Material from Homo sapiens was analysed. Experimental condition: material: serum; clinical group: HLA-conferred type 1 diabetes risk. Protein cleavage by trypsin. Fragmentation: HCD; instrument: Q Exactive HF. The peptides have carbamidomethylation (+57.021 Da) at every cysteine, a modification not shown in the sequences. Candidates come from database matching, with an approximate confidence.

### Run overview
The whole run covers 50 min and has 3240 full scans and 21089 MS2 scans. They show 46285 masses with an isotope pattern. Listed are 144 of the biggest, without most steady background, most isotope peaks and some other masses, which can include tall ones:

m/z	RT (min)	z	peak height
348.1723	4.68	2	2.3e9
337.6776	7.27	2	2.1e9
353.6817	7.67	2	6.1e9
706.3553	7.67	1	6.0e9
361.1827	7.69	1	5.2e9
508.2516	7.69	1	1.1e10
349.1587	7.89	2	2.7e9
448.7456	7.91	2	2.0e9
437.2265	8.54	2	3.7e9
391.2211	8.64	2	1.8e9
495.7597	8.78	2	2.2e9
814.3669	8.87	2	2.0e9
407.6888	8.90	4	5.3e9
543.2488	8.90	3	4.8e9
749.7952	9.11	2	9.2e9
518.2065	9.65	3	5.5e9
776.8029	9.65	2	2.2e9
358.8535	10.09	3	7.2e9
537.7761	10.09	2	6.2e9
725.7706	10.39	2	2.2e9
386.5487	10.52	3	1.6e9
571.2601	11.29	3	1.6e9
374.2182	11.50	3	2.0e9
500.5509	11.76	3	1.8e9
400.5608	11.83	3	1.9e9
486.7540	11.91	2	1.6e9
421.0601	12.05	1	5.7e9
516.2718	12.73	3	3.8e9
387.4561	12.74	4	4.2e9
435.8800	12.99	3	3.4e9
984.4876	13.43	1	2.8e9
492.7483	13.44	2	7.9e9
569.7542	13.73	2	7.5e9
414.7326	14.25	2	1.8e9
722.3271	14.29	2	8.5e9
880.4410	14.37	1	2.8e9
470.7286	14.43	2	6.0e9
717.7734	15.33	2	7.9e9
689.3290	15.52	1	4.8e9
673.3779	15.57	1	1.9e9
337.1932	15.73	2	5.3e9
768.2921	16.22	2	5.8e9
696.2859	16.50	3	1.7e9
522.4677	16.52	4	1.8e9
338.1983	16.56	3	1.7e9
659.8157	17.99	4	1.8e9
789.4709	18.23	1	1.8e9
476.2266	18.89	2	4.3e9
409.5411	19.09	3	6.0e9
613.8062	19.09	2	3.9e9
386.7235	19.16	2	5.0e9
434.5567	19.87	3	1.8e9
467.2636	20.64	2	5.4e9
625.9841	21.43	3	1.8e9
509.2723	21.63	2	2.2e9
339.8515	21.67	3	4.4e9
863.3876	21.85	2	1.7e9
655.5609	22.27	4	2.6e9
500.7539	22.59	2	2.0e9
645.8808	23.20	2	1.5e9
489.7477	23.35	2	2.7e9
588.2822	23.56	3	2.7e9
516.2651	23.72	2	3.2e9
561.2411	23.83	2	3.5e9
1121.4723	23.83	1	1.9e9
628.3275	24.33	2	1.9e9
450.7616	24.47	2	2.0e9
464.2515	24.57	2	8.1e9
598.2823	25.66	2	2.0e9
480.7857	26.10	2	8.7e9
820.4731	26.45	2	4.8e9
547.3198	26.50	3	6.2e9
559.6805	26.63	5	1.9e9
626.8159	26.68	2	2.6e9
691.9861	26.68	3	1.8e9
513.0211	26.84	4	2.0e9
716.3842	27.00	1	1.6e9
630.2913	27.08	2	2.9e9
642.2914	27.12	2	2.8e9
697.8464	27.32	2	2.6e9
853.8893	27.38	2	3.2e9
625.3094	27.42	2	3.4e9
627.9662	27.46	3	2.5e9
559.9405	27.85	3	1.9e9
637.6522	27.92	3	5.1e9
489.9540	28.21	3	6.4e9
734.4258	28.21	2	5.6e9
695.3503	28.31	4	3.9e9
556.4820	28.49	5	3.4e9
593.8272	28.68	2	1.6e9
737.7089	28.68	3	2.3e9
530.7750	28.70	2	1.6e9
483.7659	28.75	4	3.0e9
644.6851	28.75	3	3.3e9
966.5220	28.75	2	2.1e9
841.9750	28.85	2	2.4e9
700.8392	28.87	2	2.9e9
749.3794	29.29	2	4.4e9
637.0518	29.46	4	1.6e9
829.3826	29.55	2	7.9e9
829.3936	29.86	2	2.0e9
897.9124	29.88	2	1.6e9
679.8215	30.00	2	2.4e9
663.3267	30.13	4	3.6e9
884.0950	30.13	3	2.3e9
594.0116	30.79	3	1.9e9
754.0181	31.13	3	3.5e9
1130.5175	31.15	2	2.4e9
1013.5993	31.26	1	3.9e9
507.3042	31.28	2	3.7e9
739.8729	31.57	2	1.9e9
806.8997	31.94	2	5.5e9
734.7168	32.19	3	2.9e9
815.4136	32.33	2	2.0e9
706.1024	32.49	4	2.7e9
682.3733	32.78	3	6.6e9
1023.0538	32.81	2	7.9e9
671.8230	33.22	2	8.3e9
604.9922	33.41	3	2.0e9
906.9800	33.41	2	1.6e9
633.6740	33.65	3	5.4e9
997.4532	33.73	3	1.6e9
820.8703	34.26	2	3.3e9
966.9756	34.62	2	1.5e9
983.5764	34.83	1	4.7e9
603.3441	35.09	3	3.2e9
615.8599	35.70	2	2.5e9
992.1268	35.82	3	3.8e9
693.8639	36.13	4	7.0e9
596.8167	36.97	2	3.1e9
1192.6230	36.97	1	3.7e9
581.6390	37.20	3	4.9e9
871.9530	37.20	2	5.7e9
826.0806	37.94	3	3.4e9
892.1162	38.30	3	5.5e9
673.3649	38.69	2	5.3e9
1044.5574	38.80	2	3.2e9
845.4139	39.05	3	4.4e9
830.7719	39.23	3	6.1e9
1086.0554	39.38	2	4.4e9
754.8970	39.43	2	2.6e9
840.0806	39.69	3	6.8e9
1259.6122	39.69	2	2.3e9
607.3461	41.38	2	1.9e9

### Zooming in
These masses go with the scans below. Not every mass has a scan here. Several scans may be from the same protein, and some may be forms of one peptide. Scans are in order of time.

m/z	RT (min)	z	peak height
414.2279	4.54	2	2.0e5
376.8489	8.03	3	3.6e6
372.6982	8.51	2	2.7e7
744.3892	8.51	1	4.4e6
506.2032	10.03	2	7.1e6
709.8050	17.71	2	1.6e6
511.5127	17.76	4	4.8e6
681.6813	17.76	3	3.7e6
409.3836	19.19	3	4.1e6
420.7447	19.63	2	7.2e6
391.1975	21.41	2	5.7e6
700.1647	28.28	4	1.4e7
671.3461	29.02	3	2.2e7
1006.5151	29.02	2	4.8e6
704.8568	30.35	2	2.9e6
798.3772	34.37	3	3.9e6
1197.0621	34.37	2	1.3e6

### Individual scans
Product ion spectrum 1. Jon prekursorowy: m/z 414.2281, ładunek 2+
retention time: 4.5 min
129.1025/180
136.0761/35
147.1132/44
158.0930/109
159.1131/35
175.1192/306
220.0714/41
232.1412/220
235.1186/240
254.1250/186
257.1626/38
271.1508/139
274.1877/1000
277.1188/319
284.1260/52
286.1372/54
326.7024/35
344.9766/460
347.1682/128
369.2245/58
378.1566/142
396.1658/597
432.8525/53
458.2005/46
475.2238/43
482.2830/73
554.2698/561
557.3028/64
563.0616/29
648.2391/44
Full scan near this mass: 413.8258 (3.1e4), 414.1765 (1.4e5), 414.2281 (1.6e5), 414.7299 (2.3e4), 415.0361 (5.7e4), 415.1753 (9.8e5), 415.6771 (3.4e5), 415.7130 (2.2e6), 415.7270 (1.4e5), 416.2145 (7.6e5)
Annotated peaks: 175.1192: y1 | 274.1877: y2 | 557.3028: y5 | 271.1508: b2 | 554.2698: b5 | 158.0930: y1-NH3 | 257.1626: y2-NH3 | 254.1250: b2-NH3 | 284.1260: int. PAD
Proposed sequence: NRPADVR
ID confidence: probable
Protein: Phospholipid transfer protein (PLTP, P55058)

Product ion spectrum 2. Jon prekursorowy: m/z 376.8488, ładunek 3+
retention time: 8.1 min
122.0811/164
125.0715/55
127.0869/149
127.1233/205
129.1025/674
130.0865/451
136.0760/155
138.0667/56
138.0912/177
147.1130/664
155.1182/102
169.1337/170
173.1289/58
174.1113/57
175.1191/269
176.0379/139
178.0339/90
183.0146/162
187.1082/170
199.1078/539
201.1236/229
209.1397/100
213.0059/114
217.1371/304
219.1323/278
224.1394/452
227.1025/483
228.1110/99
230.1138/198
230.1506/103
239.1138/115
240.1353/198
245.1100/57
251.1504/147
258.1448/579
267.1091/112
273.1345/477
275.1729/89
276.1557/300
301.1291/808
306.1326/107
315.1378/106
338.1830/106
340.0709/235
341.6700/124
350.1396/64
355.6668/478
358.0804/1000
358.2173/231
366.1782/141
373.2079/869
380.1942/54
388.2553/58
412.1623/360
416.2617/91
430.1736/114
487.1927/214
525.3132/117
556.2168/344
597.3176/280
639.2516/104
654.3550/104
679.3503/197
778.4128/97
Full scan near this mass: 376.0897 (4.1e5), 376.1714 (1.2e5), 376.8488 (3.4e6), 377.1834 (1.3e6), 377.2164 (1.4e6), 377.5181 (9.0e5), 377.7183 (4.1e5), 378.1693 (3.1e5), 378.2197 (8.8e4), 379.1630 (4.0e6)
Annotated peaks: no assignments
Proposed sequence: none found

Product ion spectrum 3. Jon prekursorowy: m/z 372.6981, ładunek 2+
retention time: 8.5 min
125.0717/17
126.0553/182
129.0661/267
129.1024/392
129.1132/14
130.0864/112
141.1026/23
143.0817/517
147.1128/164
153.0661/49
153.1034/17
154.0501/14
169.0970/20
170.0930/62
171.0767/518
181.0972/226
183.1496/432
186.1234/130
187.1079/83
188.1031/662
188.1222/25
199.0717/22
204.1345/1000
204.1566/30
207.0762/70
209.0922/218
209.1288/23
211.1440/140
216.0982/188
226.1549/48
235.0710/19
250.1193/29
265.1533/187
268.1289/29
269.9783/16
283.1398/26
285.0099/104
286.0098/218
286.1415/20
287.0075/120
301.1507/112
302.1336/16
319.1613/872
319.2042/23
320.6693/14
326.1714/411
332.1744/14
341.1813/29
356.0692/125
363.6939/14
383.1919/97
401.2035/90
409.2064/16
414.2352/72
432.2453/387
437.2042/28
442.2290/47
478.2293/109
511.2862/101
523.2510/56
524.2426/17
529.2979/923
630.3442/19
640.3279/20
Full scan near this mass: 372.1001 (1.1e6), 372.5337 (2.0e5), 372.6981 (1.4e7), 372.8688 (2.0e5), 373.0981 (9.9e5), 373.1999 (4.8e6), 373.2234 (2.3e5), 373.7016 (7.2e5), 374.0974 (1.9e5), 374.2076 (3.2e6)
Annotated peaks: 147.1128: y1 | 204.1345: y2 | 319.1613: y3 | 432.2453: y4 | 529.2979: y5 | 265.1533: y5^2 | 630.3442: y6 | 216.0982: b2 | 129.1024: y1-H2O | 130.0864: y1-NH3 | 186.1234: y2-H2O | 187.1079: y2-NH3 | 301.1507: y3-H2O | 302.1336: y3-NH3 | 414.2352: y4-H2O | 511.2862: y5-H2O | 199.0717: b2-NH3 | 409.2064: b4-NH3 | 523.2510: b5-H2O | 188.1031: a2 | 363.6939: precursor-H2O^2 | 183.1496: int. PI-CO | 211.1440: int. PI | 286.1415: int. IDG | 326.1714: int. PID | 383.1919: int. PIDG
Proposed sequence: NTPIDGK
ID confidence: secure
Protein: Complement component C8 beta chain (C8B, P07358)

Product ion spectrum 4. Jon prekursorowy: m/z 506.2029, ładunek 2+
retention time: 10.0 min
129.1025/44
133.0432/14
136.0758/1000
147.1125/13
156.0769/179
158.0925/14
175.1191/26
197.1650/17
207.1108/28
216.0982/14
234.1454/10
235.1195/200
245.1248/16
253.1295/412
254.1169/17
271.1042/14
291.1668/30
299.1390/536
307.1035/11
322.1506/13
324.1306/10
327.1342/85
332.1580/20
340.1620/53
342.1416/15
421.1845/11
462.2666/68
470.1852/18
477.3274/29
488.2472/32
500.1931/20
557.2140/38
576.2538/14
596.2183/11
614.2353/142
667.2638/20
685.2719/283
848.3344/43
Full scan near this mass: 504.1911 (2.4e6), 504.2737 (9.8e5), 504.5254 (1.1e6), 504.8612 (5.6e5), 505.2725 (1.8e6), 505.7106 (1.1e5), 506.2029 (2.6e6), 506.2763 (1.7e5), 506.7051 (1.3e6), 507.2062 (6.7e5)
Annotated peaks: 156.0769: y1 | 253.1295: y2 | 340.1620: y3 | 500.1931: y4 | 557.2140: y5 | 614.2353: y6 | 685.2719: y7 | 848.3344: y8 | 327.1342: b2 | 235.1195: y2-H2O | 322.1506: y3-H2O | 667.2638: y7-H2O | 299.1390: a2 | 133.0432: imm. C(cam) | 136.0758: imm. Y
Proposed sequence: YYAGGCSPH
ID confidence: secure
Protein: Complement component C8 beta chain (C8B, P07358)

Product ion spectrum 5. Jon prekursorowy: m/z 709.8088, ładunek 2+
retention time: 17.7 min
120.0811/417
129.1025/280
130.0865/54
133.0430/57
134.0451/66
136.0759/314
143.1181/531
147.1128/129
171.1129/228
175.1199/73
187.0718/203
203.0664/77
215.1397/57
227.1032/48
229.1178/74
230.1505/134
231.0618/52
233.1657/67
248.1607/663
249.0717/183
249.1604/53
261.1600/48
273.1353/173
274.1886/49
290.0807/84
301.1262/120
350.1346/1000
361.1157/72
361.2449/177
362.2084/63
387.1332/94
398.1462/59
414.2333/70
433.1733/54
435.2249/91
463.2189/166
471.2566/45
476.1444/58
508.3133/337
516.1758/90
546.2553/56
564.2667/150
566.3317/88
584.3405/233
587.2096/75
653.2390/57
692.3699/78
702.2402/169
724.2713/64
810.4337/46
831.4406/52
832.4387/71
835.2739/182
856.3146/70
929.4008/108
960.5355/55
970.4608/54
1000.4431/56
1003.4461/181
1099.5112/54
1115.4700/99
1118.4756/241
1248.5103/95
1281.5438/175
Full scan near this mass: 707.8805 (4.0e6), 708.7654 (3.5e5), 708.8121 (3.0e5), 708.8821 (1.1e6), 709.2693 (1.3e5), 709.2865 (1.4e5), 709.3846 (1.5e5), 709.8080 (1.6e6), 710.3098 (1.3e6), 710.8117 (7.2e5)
Annotated peaks: 134.0451: y1 | 249.0717: y2 | 835.2739: y7 | 1248.5103: y11 | 171.1129: b2 | 471.2566: b5 | 584.3405: b6 | 810.4337: b8 | 970.4608: b9 | 1099.5112: b10 | 231.0618: y2-H2O | 566.3317: b6-H2O | 143.1181: a2 | 361.1157: int. CEA | 387.1332: int. PEC | 414.2333: int. GDKL | 476.1444: int. CEAD | 516.1758: int. PECE | 587.2096: int. PECEA | 702.2402: int. PECEAD | 133.0430: imm. C(cam)
Proposed sequence: AVGDKLPECEADD
ID confidence: secure
Protein: Haptoglobin (HP, P00738)

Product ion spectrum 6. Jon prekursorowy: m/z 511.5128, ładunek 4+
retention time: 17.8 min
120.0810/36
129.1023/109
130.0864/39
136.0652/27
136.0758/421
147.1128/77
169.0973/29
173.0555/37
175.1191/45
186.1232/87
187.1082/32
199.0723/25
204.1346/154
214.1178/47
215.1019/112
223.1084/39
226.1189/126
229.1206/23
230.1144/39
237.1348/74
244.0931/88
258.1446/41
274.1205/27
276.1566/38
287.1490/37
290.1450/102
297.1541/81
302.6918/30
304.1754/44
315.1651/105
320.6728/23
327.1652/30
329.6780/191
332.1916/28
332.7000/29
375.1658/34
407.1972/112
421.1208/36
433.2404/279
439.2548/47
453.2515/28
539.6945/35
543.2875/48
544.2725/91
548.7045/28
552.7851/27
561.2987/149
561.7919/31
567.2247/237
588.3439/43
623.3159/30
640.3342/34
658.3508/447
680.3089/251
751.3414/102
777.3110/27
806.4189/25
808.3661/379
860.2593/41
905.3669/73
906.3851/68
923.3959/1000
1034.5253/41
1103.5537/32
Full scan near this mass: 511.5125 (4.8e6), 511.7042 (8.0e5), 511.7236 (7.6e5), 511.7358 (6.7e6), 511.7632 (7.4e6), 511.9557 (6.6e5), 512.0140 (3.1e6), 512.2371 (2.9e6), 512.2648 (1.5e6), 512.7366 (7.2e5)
Annotated peaks: 147.1128: y1 | 204.1346: y2 | 332.1916: y3 | 433.2404: y4 | 561.2987: y5 | 658.3508: y6 | 329.6780: y6^2 | 304.1754: b2 | 806.4189: b6 | 453.2515: b7^2 | 1034.5253: b8 | 129.1023: y1-H2O | 130.0864: y1-NH3 | 186.1232: y2-H2O | 187.1082: y2-NH3 | 315.1651: y3-NH3 | 543.2875: y5-H2O | 544.2725: y5-NH3 | 640.3342: y6-H2O | 320.6728: y6-H2O^2 | 287.1490: b2-NH3 | 1103.5537: b9-H2O | 552.7851: b9-NH3^2 | 327.1652: int. TPQ | 375.1658: int. PYN | 120.0810: imm. F | 136.0758: imm. Y
Proposed sequence: FRKPYNVESYTPQTQGK
ID confidence: secure
Protein: Complement component C8 beta chain (C8B, P07358)
Probable second peptide in the scan: VDGALCMEK (2+, m/z 511.74): 215.1019: b2 | 276.1566: y2 | 407.1972: y3 | 567.2247: y4 | 680.3089: y5 | 751.3414: y6 | 808.3661: y7 | 923.3959: y8

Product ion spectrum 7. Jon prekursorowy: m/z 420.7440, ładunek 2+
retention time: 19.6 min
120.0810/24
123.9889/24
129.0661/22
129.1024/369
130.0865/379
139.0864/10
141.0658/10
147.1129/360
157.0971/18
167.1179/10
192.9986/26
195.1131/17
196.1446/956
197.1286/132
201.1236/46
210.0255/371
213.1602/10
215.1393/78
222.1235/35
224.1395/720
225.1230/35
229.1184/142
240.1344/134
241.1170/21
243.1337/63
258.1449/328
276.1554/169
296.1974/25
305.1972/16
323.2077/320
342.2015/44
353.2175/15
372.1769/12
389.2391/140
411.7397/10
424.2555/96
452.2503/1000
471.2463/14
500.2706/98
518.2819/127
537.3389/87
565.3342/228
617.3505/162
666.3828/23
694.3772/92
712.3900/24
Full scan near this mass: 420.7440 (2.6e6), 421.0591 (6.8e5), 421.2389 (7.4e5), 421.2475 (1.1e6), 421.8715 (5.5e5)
Annotated peaks: no assignments
Proposed sequence: unassigned

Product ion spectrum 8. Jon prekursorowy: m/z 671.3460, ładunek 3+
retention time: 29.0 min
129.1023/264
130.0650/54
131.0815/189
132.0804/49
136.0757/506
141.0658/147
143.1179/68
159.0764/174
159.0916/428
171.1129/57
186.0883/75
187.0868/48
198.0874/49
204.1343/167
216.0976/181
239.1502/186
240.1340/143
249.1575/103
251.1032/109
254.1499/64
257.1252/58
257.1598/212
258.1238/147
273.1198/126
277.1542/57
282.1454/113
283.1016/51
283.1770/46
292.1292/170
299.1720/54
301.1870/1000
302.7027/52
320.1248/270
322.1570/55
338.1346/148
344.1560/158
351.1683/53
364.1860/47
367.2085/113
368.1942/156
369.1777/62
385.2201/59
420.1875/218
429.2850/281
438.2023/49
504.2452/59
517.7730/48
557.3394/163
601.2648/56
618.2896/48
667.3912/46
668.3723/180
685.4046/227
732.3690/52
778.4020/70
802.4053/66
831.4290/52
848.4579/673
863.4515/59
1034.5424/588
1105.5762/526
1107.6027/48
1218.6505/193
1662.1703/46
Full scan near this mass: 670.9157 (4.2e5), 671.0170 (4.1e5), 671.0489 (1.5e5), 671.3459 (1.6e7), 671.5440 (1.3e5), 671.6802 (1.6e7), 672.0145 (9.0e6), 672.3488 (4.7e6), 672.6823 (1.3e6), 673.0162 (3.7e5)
Annotated peaks: 204.1343: y2 | 301.1870: y3 | 429.2850: y4 | 557.3394: y5 | 685.4046: y6 | 848.4579: y7 | 1034.5424: y8 | 517.7730: y8^2 | 1105.5762: y9 | 1218.6505: y10 | 778.4020: y13^2 | 863.4515: y15^2 | 159.0764: b2 | 344.1560: b4 | 129.1023: y1-H2O | 283.1770: y3-H2O | 668.3723: y6-NH3 | 831.4290: y7-NH3 | 141.0658: b2-H2O | 131.0815: a2 | 143.1179: int. GI-CO | 171.1129: int. GI | 186.0883: int. QG | 198.0874: int. SQ-H2O | 216.0976: int. SQ | 249.1575: int. YL-CO | 251.1032: int. SY | 257.1252: int. QQ | 257.1598: int. QK | 258.1238: int. AW | 273.1198: int. SQG | 277.1542: int. YL | 292.1292: int. YQ | 299.1720: int. QGI | 320.1248: int. SSY-H2O | 338.1346: int. SSY | 364.1860: int. SYL | 385.2201: int. QQK | 420.1875: int. YQQ | 136.0757: imm. Y | 159.0916: imm. W
Proposed sequence: ASQGISSYLAWYQQKPGK
ID confidence: secure
Protein: Immunoglobulin kappa variable 1-8 (IGKV1-8, A0A0C4DH67) (or a close relative)

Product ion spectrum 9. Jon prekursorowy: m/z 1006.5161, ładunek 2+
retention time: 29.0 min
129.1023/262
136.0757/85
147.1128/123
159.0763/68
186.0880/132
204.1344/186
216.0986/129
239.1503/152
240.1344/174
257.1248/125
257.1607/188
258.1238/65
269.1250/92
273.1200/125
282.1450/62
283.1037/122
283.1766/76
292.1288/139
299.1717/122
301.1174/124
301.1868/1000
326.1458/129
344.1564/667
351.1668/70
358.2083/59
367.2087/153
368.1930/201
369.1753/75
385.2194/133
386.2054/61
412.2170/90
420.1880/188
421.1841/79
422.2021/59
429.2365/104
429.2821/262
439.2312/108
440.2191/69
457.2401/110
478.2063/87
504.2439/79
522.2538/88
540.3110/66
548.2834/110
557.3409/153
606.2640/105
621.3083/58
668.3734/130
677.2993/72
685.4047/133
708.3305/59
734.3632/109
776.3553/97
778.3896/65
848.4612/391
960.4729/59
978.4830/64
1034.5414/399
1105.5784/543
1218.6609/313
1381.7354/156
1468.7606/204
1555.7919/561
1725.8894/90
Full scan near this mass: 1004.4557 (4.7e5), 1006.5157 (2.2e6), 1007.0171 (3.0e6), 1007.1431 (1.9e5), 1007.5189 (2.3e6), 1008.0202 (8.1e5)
The same neutral mass as scan 8, at another charge and at about the same time. Recurring here: that scan's y3, y4, y5, y6, y7, y8, y9 and y10.
Annotated peaks: 147.1128: y1 | 204.1344: y2 | 301.1868: y3 | 429.2821: y4 | 557.3409: y5 | 685.4047: y6 | 848.4612: y7 | 1034.5414: y8 | 1105.5784: y9 | 1218.6609: y10 | 1381.7354: y11 | 1468.7606: y12 | 1555.7919: y13 | 1725.8894: y15 | 159.0763: b2 | 344.1564: b4 | 457.2401: b5 | 978.4830: b10 | 129.1023: y1-H2O | 283.1766: y3-H2O | 540.3110: y5-NH3 | 668.3734: y6-NH3 | 269.1250: b3-H2O | 326.1458: b4-H2O | 439.2312: b5-H2O | 776.3553: b8-H2O | 960.4729: b10-H2O | 186.0880: int. QG | 216.0986: int. SQ | 257.1248: int. QQ | 257.1607: int. QK | 258.1238: int. AW | 273.1200: int. SQG | 292.1288: int. YQ | 299.1717: int. QGI | 385.2194: int. QQK | 386.2054: int. SQGI | 420.1880: int. YQQ | 421.1841: int. AWY | 478.2063: int. WYQ | 548.2834: int. YQQK | 606.2640: int. WYQQ | 136.0757: imm. Y
Proposed sequence: ASQGISSYLAWYQQKPGK
ID confidence: secure
Protein: Immunoglobulin kappa variable 1-8 (IGKV1-8, A0A0C4DH67) (or a close relative)

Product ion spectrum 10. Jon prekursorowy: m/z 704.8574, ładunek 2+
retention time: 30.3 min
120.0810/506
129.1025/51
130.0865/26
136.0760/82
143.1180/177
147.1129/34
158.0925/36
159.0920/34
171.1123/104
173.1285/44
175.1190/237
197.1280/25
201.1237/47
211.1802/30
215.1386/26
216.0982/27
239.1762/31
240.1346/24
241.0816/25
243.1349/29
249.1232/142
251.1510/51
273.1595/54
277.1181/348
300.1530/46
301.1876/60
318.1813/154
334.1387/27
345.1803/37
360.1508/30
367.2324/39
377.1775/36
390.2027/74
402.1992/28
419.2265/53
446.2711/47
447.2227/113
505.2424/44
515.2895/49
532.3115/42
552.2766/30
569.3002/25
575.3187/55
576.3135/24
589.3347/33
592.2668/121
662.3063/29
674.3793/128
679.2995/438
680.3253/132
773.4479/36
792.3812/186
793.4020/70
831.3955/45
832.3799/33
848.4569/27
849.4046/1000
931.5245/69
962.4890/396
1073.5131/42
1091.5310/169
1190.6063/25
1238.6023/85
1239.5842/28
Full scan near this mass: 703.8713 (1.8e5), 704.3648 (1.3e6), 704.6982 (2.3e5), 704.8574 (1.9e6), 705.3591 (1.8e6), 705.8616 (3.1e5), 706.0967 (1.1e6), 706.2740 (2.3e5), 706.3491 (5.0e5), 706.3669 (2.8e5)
Annotated peaks: 175.1190: y1 | 377.1775: y3 | 592.2668: y5 | 679.2995: y6 | 792.3812: y7 | 849.4046: y8 | 962.4890: y9 | 1091.5310: y10 | 1238.6023: y11 | 171.1123: b2 | 318.1813: b3 | 447.2227: b4 | 158.0925: y1-NH3 | 360.1508: y3-NH3 | 831.3955: y8-H2O | 832.3799: y8-NH3 | 1073.5131: y10-H2O | 143.1180: a2 | 419.2265: a4 | 173.1285: int. IS-CO | 201.1237: int. IS | 215.1386: int. EL-CO | 216.0982: int. SQ | 243.1349: int. EL | 249.1232: int. FE-CO | 277.1181: int. FE | 300.1530: int. ELG | 390.2027: int. IFE | 120.0810: imm. F
Proposed sequence: GIFELGISSQSDR
ID confidence: secure
Protein: Complement component C8 beta chain (C8B, P07358)

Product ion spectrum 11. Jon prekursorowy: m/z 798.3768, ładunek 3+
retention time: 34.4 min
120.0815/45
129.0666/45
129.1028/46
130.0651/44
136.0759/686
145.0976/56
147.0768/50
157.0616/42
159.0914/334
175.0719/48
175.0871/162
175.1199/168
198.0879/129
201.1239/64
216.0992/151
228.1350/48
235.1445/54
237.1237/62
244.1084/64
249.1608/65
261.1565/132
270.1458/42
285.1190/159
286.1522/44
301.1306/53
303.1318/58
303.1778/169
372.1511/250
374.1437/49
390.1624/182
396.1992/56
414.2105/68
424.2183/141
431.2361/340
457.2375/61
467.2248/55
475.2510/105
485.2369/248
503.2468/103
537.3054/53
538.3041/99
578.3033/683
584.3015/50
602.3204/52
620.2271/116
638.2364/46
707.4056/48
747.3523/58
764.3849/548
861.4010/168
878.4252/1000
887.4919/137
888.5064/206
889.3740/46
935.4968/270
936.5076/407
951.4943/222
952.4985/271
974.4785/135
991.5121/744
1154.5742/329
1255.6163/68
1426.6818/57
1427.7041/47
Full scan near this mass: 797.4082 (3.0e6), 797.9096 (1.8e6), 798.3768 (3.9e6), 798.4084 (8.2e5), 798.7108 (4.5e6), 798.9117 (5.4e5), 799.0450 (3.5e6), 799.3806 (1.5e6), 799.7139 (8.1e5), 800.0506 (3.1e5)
Annotated peaks: 175.1199: y1 | 303.1778: y2 | 431.2361: y3 | 578.3033: y4 | 764.3849: y5 | 878.4252: y6 | 991.5121: y7 | 1154.5742: y8 | 1255.6163: y9 | 1426.6818: y11 | 175.0719: b2 | 303.1318: b3 | 390.1624: b4 | 503.2468: b5 | 602.3204: b6 | 286.1522: y2-NH3 | 414.2105: y3-NH3 | 861.4010: y6-NH3 | 974.4785: y7-NH3 | 157.0616: b2-H2O | 285.1190: b3-H2O | 372.1511: b4-H2O | 485.2369: b5-H2O | 584.3015: b6-H2O | 147.0768: a2 | 475.2510: a5 | 198.0879: int. SQ-H2O | 201.1239: int. SL | 216.0992: int. SQ | 228.1350: int. LN | 301.1306: int. NW | 120.0815: imm. F | 136.0759: imm. Y | 159.0914: imm. W
Proposed sequence: SSQSLVYSDGNTYLNWFQQR
ID confidence: secure
Protein: Immunoglobulin kappa variable 2D-30 (IGKV2D-30, A0A075B6S6) (or a close relative)

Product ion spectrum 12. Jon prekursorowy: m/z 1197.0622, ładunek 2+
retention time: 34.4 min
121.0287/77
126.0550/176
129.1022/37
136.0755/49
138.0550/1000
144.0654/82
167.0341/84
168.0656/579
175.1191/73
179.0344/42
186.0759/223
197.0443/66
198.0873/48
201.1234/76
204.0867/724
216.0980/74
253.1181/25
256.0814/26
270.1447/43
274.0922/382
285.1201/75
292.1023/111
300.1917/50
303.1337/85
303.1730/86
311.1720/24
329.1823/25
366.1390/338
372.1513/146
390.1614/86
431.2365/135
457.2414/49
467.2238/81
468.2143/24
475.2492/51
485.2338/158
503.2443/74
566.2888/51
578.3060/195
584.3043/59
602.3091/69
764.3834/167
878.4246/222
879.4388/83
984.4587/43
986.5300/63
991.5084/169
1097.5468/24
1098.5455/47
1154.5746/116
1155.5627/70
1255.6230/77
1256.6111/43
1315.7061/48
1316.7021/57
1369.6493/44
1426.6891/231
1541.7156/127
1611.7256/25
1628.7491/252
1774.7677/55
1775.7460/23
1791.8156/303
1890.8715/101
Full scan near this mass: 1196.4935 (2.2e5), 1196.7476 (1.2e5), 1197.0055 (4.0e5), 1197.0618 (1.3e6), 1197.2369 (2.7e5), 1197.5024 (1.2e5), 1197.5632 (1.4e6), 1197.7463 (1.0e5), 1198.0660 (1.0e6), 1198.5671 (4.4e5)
Same neutral mass as scan 11, at another charge and at about the same time. Recurring here: scan 11's y3, y4, y5, y6, y7, y8, y9 and y11.
Annotated peaks: 175.1191: y1 | 303.1730: y2 | 431.2365: y3 | 578.3060: y4 | 764.3834: y5 | 878.4246: y6 | 991.5084: y7 | 1154.5746: y8 | 1255.6230: y9 | 1369.6493: y10 | 1426.6891: y11 | 1541.7156: y12 | 1628.7491: y13 | 1791.8156: y14 | 1890.8715: y15 | 303.1337: b3 | 390.1614: b4 | 503.2443: b5 | 602.3091: b6 | 1774.7677: y14-NH3 | 285.1201: b3-H2O | 372.1513: b4-H2O | 485.2338: b5-H2O | 584.3043: b6-H2O | 1611.7256: b15-H2O | 475.2492: a5 | 300.1917: int. SLV | 311.1720: int. QSL-H2O | 329.1823: int. QSL | 136.0755: imm. Y
Proposed sequence: SSQSLVYSDGNTYLNWFQQR
ID confidence: secure
Protein: Immunoglobulin kappa variable 2D-30 (IGKV2D-30, A0A075B6S6) (or a close relative)

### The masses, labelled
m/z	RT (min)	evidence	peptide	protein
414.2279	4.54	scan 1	NRPADVR	PLTP
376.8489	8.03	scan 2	not assigned	-
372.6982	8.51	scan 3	NTPIDGK	C8B
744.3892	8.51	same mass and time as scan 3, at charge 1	NTPIDGK	C8B
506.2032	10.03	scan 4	YYAGGCSPH	C8B
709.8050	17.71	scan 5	AVGDKLPECEADD	HP
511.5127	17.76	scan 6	FRKPYNVESYTPQTQGK	C8B
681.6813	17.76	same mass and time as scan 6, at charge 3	FRKPYNVESYTPQTQGK	C8B
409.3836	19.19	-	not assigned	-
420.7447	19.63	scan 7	not assigned	-
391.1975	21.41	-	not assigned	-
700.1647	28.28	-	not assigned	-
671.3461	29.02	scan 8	ASQGISSYLAWYQQKPGK	IGKV1-8 (or a close relative)
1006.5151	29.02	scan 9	ASQGISSYLAWYQQKPGK	IGKV1-8 (or a close relative)
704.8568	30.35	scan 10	GIFELGISSQSDR	C8B
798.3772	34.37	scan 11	SSQSLVYSDGNTYLNWFQQR	IGKV2D-30 (or a close relative)
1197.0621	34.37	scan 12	SSQSLVYSDGNTYLNWFQQR	IGKV2D-30 (or a close relative)

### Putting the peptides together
- Scans 3, 4, 6 and 10: 4 peptides of Complement component C8 beta chain (C8B, P07358). These scans cover residues 195-203, 210-226, 262-274 and 541-547 of its 591 residues.